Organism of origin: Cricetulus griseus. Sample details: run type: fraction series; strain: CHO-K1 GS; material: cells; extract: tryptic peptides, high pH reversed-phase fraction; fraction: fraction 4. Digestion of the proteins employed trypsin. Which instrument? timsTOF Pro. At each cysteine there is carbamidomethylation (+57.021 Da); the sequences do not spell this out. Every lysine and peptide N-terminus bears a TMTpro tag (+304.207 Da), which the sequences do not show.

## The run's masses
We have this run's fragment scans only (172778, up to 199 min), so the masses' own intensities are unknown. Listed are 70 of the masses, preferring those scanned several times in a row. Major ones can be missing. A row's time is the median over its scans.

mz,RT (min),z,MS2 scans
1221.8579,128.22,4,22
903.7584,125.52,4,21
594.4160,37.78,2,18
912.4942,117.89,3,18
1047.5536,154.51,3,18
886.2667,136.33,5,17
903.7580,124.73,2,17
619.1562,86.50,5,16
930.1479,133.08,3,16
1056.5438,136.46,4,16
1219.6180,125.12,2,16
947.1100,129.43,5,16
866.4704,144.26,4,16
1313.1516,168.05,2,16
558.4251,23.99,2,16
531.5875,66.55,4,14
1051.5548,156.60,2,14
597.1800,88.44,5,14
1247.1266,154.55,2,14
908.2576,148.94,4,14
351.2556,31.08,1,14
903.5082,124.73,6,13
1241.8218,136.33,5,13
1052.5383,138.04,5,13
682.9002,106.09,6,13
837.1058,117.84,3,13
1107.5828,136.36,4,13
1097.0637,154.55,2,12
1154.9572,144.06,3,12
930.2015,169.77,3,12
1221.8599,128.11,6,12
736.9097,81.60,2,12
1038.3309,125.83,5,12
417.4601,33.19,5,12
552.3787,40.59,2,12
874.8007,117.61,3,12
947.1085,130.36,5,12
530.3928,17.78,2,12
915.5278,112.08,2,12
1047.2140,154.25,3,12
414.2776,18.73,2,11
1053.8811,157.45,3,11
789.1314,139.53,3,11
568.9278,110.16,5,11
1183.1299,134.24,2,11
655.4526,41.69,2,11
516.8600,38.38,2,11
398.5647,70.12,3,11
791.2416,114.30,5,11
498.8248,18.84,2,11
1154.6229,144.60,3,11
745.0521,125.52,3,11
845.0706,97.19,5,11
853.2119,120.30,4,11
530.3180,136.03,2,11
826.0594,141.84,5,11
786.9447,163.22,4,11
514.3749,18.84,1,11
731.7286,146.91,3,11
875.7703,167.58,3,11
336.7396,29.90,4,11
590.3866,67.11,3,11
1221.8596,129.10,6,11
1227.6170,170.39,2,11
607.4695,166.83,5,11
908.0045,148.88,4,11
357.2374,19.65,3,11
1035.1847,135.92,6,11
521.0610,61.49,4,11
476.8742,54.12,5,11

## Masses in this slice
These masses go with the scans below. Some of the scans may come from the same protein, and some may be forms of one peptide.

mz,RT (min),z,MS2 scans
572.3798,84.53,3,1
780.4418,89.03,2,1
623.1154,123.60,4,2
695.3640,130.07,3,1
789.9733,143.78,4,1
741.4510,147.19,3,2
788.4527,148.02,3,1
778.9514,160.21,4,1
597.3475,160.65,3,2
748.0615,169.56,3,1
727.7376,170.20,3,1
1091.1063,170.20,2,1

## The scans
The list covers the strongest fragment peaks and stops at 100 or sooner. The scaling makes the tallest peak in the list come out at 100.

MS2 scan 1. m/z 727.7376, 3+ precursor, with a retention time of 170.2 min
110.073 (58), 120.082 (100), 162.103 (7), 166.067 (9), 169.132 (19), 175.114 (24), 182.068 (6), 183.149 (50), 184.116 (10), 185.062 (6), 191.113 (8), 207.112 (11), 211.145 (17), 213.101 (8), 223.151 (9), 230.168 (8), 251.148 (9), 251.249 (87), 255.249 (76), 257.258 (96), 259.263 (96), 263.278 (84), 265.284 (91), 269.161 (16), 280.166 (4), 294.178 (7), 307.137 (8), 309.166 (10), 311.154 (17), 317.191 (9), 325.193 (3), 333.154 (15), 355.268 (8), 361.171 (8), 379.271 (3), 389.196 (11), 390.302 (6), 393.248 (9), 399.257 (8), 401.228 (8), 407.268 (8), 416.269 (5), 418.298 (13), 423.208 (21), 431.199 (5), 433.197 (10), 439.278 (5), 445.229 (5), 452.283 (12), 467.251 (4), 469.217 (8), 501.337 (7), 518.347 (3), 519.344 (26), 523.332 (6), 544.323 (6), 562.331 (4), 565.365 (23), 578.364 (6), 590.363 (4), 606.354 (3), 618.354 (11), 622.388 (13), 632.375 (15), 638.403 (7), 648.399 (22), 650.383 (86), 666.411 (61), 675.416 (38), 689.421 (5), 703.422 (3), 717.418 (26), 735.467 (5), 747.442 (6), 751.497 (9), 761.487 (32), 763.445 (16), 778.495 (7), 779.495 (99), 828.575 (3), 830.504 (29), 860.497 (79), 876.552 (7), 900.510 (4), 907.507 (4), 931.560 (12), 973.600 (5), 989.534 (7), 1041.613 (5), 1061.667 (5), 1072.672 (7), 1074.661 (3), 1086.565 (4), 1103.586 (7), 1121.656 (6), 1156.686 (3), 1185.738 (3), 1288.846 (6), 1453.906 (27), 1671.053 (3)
Assignments:
y(3) +LQR 416.27
y(6) +LSF 763.45
y(7) +P 860.50
y(8) +E 989.53
y(9) +N 1103.59
b(1) +I 418.30
b(2) +T 519.34
b(3) +M 650.38
b(4) +P 747.44
b(6) +IA 931.56
y(9)-NH3 1086.57
b(2)-H2O 501.34
b(3)-H2O 632.38
a(1) 390.30
a(3) 622.39
internal AFN 333.15
immonium F 120.08
Peptide: ITMPIAFNEPLSFLQR
How sure: 99%
Other contenders: none in contention
Source protein: Oxysterol-binding protein (Osbpl2, G3HGW3)

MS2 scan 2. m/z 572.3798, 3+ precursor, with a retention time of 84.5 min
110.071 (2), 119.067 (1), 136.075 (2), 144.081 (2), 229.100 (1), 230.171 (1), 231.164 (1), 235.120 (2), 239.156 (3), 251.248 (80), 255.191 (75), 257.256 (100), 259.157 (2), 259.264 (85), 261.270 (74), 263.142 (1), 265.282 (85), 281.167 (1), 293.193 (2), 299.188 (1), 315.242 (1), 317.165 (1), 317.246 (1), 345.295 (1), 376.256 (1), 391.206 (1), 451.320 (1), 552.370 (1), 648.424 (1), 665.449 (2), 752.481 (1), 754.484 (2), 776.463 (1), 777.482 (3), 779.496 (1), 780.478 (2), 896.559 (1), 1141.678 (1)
Assignments:
y(1) +K 451.32
y(2) +T 552.37
y(3) +L 665.45
b(1) +A 376.26
y(3)-NH3 648.42
Peptide: AKEILTK
How sure: 90%
Other contenders: none in contention
Source protein: Serine/threonine-protein phosphatase (I79_005760, G3H627)

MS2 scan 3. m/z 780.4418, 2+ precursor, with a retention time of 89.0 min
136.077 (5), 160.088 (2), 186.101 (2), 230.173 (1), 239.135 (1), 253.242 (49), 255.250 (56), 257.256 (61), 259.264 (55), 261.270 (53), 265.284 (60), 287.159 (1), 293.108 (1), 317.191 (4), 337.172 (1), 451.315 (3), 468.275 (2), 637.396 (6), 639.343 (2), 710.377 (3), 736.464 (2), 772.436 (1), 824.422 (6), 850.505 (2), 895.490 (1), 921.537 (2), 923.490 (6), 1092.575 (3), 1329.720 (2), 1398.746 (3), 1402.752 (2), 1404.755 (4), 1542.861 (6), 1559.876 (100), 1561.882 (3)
Assignments:
y(1) +K 451.32
y(2) +W 637.40
y(3) +V 736.46
y(4) +N 850.51
y(5) +A 921.54
b(1) +Y 468.28
b(3) +GN 639.34
b(4) +A 710.38
b(5) +N 824.42
b(6) +V 923.49
a(6) 895.49
prec 1559.88
immonium Y 136.08
Peptide: YGNANVWK
How sure: 90%
Other contenders: none in contention
Source protein: Serine/threonine-protein phosphatase (I79_005760, G3H627)

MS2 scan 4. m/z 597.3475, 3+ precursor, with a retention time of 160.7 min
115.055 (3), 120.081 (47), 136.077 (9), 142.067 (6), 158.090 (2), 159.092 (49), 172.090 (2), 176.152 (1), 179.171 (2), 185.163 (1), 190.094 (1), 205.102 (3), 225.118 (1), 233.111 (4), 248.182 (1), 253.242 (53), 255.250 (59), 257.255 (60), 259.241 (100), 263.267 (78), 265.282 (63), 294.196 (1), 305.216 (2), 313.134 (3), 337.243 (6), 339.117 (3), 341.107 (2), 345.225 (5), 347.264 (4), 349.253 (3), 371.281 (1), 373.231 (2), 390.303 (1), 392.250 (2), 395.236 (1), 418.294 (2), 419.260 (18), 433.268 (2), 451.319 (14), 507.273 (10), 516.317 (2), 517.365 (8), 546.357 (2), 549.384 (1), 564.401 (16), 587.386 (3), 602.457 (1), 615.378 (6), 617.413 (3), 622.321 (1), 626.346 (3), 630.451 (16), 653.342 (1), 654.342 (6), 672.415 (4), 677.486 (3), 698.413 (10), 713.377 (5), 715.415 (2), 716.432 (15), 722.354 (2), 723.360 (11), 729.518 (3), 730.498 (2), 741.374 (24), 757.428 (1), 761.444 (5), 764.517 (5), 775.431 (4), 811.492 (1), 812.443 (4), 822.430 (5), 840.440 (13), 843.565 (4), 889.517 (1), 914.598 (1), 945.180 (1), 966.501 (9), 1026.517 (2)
Assignments:
y(1) +K 451.32
y(2) +L 564.40
y(3) +I 677.49
y(4) +S 764.52
b(1) +S 392.25
b(2) +D 507.27
b(3) +F 654.34
b(4) +S 741.37
b(5) +V 840.44
b(6) +W 1026.52
b(4)-H2O 723.36
b(5)-H2O 822.43
a(3) 626.35
a(4) 713.38
a(5) 812.44
immonium F 120.08
immonium W 159.09
intact tag 305.22
Peptide: SDFSVWSILK
How sure: 99%
Other contenders: none in contention
Source protein: Oxysterol-binding protein (Osbpl2, G3HGW3)

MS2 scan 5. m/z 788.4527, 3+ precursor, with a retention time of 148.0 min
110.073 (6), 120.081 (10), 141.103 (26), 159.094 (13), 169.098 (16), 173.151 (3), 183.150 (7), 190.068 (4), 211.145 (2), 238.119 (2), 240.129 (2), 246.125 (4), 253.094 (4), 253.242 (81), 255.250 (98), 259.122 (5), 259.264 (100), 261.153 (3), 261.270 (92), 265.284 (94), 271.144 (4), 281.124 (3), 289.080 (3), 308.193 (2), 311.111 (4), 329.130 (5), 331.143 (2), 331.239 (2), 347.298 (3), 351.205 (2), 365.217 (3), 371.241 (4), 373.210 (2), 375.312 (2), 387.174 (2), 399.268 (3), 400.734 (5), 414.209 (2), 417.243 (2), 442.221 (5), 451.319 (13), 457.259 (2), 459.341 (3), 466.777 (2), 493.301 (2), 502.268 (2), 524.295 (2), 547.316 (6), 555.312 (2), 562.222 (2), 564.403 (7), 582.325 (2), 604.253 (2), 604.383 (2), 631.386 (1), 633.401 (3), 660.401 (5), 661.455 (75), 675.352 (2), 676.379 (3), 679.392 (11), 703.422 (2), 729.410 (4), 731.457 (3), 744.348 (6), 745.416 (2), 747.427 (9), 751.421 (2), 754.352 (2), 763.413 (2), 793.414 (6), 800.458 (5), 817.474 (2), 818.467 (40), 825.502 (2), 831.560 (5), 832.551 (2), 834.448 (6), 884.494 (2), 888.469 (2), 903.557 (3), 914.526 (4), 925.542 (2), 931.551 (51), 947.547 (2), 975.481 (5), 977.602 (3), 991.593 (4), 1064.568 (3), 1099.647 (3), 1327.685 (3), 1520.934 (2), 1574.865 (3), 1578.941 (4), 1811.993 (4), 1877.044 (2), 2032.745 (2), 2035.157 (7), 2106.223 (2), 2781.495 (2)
Assignments:
y(1) +K 451.32
y(2) +L 564.40
y(3) +P 661.46
y(5) +GL 831.56
y(6) +C 991.59
b(2) +NQ 547.32
b(3) +L 660.40
b(4) +S 747.43
b(5) +A 818.47
b(6) +L 931.55
b(8) +PA 1099.65
b(5)-H2O 800.46
b(6)-NH3 914.53
a(6) 903.56
internal PAC 329.13
internal LCG 331.14
Peptide: NQLSALPACLCGLPLK
How sure: 99%
Other contenders: none in contention
Source protein: Leucine-rich repeats and calponin homology (CH) domain containing 1 (A0A8C2MQZ7)

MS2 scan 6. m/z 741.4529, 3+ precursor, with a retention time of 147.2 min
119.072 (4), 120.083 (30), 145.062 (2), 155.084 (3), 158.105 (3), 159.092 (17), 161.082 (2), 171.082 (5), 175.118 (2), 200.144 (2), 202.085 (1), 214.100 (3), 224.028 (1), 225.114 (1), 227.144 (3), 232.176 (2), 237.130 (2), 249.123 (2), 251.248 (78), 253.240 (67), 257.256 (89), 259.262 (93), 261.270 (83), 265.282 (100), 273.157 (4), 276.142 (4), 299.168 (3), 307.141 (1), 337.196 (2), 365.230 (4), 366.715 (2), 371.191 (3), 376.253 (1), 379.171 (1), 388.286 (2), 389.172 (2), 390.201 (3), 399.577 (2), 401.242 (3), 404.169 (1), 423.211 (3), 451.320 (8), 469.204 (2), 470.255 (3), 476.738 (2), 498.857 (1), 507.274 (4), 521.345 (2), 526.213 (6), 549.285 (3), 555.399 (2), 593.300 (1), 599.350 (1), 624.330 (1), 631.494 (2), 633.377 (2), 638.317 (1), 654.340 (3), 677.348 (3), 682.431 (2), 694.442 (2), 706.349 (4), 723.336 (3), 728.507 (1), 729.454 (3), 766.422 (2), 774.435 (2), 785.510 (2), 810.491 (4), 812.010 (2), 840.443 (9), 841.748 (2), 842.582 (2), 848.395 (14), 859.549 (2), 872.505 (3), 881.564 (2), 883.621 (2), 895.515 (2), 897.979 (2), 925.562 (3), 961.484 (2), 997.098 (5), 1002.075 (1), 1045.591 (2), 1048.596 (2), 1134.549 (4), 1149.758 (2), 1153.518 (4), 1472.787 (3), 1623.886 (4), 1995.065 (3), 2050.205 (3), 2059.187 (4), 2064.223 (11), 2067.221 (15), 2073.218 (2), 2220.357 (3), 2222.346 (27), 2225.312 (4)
Compared with scan 4, this peptide measures about 432.32 Da heavier. The peaks in common include that scan's b(2), b(3), b(5) and y(1).
Assignments:
y(1) +K 451.32
y(2) +K 883.62
y(3)²⁺ +L 498.86
y(4)²⁺ +I 555.40
b(2) +SD 507.27
b(3) +F 654.34
b(5) +SV 840.44
prec 2222.35
immonium F 120.08
immonium W 159.09
Peptide: SDFSVWSILKK
How sure: 90%
Other contenders: none in contention
Source protein: Oxysterol-binding protein (Osbpl2, G3HGW3)

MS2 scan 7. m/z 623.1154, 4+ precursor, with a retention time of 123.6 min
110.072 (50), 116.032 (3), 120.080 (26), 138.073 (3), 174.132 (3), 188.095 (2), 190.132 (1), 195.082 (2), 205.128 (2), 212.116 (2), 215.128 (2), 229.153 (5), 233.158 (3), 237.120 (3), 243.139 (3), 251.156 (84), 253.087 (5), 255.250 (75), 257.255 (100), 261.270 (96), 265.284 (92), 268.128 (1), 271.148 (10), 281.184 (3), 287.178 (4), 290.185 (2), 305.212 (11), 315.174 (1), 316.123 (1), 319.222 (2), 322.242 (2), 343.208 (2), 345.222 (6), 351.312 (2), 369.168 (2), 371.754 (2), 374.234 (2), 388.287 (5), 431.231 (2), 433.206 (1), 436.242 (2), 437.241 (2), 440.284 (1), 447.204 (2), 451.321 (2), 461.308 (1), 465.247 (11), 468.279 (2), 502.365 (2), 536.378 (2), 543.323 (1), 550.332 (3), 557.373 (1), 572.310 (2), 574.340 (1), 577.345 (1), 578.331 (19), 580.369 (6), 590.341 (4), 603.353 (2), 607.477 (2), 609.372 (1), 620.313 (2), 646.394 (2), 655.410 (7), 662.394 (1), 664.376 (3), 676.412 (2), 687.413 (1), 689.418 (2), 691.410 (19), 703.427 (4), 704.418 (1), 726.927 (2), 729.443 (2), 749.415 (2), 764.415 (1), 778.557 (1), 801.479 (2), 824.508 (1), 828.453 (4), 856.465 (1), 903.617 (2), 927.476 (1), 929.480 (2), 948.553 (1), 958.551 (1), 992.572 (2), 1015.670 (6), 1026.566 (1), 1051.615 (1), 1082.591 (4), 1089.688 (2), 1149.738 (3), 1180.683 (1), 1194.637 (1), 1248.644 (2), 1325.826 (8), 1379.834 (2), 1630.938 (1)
Assignments:
y(1) +K 451.32
y(3) +FG 655.41
y(7) 1082.59
b(1) +C 465.25
b(2) +I 578.33
b(3) +L 691.41
b(6)²⁺ +HFK 704.42
a(2) 550.33
immonium H 110.07
immonium F 120.08
intact tag 305.21
Peptide: CILHFKPCGLFGK
How sure: 95%
Other contenders: none in contention
Source protein: Oxysterol-binding protein (Osbpl2, G3HGW3)

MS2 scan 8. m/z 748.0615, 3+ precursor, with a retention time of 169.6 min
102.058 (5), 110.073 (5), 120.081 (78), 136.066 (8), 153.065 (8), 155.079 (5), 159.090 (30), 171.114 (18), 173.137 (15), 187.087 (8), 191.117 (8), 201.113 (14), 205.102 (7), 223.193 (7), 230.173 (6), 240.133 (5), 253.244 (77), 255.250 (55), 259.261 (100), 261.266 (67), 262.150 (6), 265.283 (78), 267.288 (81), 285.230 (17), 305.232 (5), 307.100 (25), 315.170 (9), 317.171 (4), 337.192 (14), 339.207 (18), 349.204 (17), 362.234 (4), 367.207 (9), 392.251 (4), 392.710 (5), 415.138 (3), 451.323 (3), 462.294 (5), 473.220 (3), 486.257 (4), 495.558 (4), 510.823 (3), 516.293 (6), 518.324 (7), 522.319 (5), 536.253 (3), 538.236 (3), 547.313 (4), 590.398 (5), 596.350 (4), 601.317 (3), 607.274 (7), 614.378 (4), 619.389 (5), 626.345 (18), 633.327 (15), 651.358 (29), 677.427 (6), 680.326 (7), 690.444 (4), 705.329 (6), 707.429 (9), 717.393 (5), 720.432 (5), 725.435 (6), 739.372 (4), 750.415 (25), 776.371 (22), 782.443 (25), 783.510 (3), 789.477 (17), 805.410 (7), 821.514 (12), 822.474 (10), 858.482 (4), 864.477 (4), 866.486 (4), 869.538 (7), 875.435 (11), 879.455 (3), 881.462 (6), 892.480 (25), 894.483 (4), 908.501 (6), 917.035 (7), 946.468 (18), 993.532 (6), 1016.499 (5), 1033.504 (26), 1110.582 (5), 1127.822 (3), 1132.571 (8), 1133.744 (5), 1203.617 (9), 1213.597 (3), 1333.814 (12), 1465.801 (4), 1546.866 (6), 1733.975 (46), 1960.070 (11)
Assignments:
y(5) 705.33
y(6) +A 776.37
y(7) +V 875.44
y(8) +A 946.47
y(9) +S 1033.50
y(10) +V 1132.57
y(11) +A 1203.62
b(3) +MQS 651.36
b(4) +V 750.42
b(6) +AA 892.48
b(8) +FA 1110.58
y(3)-NH3 473.22
y(9)-NH3 1016.50
b(3)-H2O 633.33
immonium F 120.08
immonium W 159.09
Peptide: MQSVAAFAVSAVASQWER
How sure: 99%
Other contenders: none in contention
Source protein: Oxysterol-binding protein (Osbpl2, G3HGW3)

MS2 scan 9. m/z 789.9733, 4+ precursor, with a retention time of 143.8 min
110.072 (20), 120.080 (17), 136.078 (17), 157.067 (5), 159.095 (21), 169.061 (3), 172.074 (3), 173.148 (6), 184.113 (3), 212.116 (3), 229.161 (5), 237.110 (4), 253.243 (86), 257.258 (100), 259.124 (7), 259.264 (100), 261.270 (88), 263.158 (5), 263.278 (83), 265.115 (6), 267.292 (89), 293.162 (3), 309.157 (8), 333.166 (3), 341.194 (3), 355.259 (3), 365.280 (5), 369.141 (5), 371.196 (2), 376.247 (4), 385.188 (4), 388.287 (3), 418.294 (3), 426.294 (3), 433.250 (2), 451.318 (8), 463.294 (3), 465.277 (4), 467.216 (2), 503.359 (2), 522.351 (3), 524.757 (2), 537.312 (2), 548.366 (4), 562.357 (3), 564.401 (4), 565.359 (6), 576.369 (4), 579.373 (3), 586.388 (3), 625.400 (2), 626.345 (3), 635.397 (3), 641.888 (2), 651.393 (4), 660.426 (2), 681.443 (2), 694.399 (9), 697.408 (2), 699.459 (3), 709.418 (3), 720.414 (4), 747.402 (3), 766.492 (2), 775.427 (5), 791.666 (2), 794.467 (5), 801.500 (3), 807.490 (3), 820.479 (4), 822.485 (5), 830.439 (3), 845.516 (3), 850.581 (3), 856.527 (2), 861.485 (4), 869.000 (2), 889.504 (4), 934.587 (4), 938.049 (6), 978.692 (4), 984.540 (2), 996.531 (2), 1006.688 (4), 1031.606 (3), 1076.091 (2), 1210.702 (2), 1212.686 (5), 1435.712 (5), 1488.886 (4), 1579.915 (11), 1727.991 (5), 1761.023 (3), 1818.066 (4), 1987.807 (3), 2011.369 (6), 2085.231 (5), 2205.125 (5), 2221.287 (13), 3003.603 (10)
Assignments:
y(1) +K 451.32
y(4) +LEE 822.49
y(8)²⁺ 641.89
y(15)²⁺ 1076.09
b(4) 1006.69
b(8) 1488.89
b(9)²⁺ +L 801.50
b(11)²⁺ +CL 938.05
b(13) +PL 2085.23
y(2)-H2O 562.36
a(4) 978.69
immonium H 110.07
Peptide: KIGVPQEQLCLPLHILEEK
How sure: 85%
Other contenders: none in contention
Source protein: a variant or close relative of Leucine-rich repeats and calponin homology (CH) domain containing 1 (A0A8C2MQZ7)

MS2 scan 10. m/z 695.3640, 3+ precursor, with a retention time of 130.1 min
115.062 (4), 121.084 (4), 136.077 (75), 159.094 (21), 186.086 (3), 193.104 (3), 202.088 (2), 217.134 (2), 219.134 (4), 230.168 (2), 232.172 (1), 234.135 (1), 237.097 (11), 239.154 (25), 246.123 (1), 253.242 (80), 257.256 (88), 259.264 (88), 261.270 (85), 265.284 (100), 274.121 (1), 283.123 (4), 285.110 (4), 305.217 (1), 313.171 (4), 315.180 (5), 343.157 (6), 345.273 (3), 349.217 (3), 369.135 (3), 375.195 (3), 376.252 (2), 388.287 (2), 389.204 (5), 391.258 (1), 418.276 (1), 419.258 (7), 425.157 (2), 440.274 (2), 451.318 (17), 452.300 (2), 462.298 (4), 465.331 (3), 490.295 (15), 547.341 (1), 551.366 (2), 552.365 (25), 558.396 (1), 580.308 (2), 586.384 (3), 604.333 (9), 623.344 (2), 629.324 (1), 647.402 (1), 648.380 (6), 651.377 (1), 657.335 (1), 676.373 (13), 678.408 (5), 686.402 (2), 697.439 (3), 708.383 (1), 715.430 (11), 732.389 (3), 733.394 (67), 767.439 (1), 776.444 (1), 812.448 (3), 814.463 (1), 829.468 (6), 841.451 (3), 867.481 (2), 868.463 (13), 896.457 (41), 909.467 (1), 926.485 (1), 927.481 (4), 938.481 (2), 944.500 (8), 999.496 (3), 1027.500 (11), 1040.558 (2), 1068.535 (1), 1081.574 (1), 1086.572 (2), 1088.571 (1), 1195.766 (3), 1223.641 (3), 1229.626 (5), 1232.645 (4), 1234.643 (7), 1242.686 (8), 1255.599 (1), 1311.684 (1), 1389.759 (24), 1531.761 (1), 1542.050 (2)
Assignments:
y(1) +K 451.32
y(2) +T 552.37
y(3) +Y 715.43
y(4) +N 829.47
y(5) +D 944.50
b(1) +N 419.26
b(2) +A 490.30
b(3) +W 676.37
b(4) +G 733.39
b(5) +Y 896.46
b(6) +M 1027.50
b(8) +LD 1255.60
y(3)-H2O²⁺ 349.22
y(4)-NH3 812.45
y(5)-H2O 926.49
y(5)-NH3 927.48
y(6)-NH3 1040.56
a(1) 391.26
a(2) 462.30
a(3) 648.38
a(5) 868.46
a(6) 999.50
immonium Y 136.08
immonium W 159.09
Peptide: NAWGYMLDNYTK
How sure: 99%
Other contenders: none in contention
Source protein: Methylsterol monooxygenase 1 isoform X1 (Msmo1, A0A3L7IEU5)

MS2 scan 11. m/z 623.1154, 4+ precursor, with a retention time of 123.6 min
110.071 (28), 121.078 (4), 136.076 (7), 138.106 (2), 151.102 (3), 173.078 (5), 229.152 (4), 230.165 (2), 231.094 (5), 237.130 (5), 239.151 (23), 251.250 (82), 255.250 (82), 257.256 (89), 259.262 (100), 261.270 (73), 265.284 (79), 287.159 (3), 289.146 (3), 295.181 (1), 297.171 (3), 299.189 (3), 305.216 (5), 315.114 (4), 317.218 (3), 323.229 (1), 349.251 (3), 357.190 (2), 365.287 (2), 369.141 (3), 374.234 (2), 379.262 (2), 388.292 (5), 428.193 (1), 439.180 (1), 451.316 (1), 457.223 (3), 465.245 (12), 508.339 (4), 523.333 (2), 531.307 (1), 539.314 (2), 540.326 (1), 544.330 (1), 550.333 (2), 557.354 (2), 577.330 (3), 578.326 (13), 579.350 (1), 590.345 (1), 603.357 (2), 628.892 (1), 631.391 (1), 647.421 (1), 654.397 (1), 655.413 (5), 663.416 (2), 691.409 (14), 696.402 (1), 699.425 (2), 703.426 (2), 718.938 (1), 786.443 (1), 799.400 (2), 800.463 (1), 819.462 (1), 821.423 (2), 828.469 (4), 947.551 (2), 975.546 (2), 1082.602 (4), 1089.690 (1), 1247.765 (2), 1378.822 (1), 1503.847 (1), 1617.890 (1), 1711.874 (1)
The same precursor as scan 7 and at about the same time. Recurring here: scan 7's b(1), b(2), b(3), y(1), y(3) and y(7).
Assignments:
y(1) +K 451.32
y(2) +G 508.34
y(3) +F 655.41
y(7) 1082.60
b(1) +C 465.25
b(2) +I 578.33
b(3) +L 691.41
b(4) +H 828.47
b(5) +F 975.55
a(2) 550.33
a(3) 663.42
immonium H 110.07
intact tag 305.22
Peptide: CILHFKPCGLFGK
How sure: 90%
Other contenders: none in contention
Source protein: Oxysterol-binding protein (Osbpl2, G3HGW3)

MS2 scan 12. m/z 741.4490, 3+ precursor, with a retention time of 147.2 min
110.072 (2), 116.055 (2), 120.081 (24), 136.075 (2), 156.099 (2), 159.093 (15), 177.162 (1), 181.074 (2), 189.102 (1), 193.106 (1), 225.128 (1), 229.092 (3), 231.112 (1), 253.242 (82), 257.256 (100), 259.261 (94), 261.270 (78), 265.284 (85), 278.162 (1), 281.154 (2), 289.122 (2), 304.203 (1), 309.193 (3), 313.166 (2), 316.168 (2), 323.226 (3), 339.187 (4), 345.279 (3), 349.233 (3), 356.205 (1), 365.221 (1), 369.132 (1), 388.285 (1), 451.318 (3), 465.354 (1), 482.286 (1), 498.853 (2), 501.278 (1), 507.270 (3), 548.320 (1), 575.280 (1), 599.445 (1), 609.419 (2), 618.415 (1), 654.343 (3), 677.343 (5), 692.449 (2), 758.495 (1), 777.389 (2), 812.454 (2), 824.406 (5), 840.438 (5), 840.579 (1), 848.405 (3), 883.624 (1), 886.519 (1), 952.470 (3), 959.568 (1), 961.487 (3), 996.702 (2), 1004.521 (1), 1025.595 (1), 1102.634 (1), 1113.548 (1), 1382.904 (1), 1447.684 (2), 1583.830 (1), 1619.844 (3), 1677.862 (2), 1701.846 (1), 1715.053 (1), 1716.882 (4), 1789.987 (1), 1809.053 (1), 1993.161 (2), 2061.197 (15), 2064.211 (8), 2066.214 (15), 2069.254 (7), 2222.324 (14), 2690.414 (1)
The same precursor as scan 6 and at about the same time. Shared peaks include scan 6's b(2), b(3), b(5), y(1), y(2) and y(3)²⁺.
Assignments:
y(1) +K 451.32
y(2) +K 883.62
y(3) +L 996.70
y(3)²⁺ 498.85
y(6) +WSI 1382.90
b(2) +SD 507.27
b(3) +F 654.34
b(5) +SV 840.44
b(7) +WS 1113.55
b(10)²⁺ +ILK 886.52
prec 2222.32
immonium F 120.08
immonium W 159.09
Peptide: SDFSVWSILKK
How sure: 90%
Other contenders: none in contention
Source protein: Oxysterol-binding protein (Osbpl2, G3HGW3)

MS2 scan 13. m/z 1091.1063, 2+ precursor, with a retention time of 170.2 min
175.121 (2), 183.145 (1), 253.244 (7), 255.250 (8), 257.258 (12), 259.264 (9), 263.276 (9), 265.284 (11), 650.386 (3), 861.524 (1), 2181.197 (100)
Assignments:
y(1) +R 175.12
b(3) +ITM 650.39
prec 2181.20
Peptide: ITMPIAFNEPLSFLQR
How sure: 60%
Other contenders: none in contention
Source protein: Oxysterol-binding protein (Osbpl2, G3HGW3), if the peptide is right

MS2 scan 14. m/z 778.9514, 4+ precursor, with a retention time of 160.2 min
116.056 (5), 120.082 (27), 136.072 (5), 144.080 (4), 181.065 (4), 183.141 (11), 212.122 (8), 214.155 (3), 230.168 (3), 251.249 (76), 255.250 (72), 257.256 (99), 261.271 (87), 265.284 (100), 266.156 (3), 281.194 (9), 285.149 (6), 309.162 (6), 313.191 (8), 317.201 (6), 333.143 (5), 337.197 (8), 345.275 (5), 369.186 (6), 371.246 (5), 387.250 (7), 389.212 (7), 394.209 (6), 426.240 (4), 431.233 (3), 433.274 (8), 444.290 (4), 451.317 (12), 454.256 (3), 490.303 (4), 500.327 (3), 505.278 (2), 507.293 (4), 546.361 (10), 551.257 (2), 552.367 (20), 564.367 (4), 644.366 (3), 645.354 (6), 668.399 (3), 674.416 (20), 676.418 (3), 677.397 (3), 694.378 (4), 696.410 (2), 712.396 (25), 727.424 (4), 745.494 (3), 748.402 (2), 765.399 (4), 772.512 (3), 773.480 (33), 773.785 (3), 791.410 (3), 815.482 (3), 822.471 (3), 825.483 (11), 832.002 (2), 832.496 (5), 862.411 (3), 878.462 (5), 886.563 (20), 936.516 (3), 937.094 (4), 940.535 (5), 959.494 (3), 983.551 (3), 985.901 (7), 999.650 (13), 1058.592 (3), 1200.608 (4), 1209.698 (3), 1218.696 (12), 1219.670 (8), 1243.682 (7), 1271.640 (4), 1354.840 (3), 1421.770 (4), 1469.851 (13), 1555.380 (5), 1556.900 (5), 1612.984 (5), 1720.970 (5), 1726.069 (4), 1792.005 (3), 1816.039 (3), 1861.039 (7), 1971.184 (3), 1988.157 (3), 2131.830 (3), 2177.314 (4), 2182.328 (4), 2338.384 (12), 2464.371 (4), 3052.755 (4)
Assignments:
y(1) +K 451.32
y(2) +T 552.37
y(3) +C 712.40
y(4) +I 825.48
y(8) 1218.70
y(12)²⁺ 822.47
y(14)²⁺ +NN 936.52
b(1) +Q 433.27
b(2) +L 546.36
b(3) +Q 674.42
b(4) +V 773.48
b(5) +L 886.56
b(6) +L 999.65
b(10) 1469.85
y(3)-H2O 694.38
y(9)-H2O²⁺ 644.37
a(4) 745.49
internal PPAQ 394.21
internal PPAQI 507.29
Peptide: QLQVLLLENNPLQSPPAQICTK
How sure: 99%
Other contenders: none in contention
Source protein: Leucine-rich repeats and calponin homology (CH) domain containing 1 (A0A8C2MQZ7)

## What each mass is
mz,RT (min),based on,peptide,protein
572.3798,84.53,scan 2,AKEILTK,Serine/threonine-protein phosphatase (G3H627)
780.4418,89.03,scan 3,YGNANVWK,Serine/threonine-protein phosphatase (G3H627)
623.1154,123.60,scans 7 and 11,CILHFKPCGLFGK,Osbpl2
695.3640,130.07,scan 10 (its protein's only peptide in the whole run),NAWGYMLDNYTK,Msmo1 (rests on one peptide)
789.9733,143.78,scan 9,KIGVPQEQLCLPLHILEEK,a variant or close relative of Leucine-rich repeats and calponin homology (CH) domain containing 1 (A0A8C2MQZ7)
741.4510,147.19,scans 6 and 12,SDFSVWSILKK,Osbpl2
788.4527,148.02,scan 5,NQLSALPACLCGLPLK,Leucine-rich repeats and calponin homology (CH) domain containing 1 (A0A8C2MQZ7)
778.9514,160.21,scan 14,QLQVLLLENNPLQSPPAQICTK,Leucine-rich repeats and calponin homology (CH) domain containing 1 (A0A8C2MQZ7)
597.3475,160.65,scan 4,SDFSVWSILK,Osbpl2
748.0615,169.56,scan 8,MQSVAAFAVSAVASQWER,Osbpl2
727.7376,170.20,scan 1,ITMPIAFNEPLSFLQR,Osbpl2
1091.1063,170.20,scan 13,ITMPIAFNEPLSFLQR (uncertain),"Osbpl2, if the peptide is right"

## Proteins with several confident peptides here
- Scans 1, 4, 6, 7, 8, 11 and 12: 5 peptides of Oxysterol-binding protein (Osbpl2, G3HGW3). These scans cover residues 71-81, 90-105, 129-146 and 265-277 of its 483 residues. Scan 13 may belong here too.
- Scans 2 and 3: 2 peptides of Serine/threonine-protein phosphatase (I79_005760, G3H627). These scans cover residues 82-88 and 184-191 of its 356 residues.
- Scans 5, 9 and 14: 3 peptides of Leucine-rich repeats and calponin homology (CH) domain containing 1 (A0A8C2MQZ7) or of its close relatives.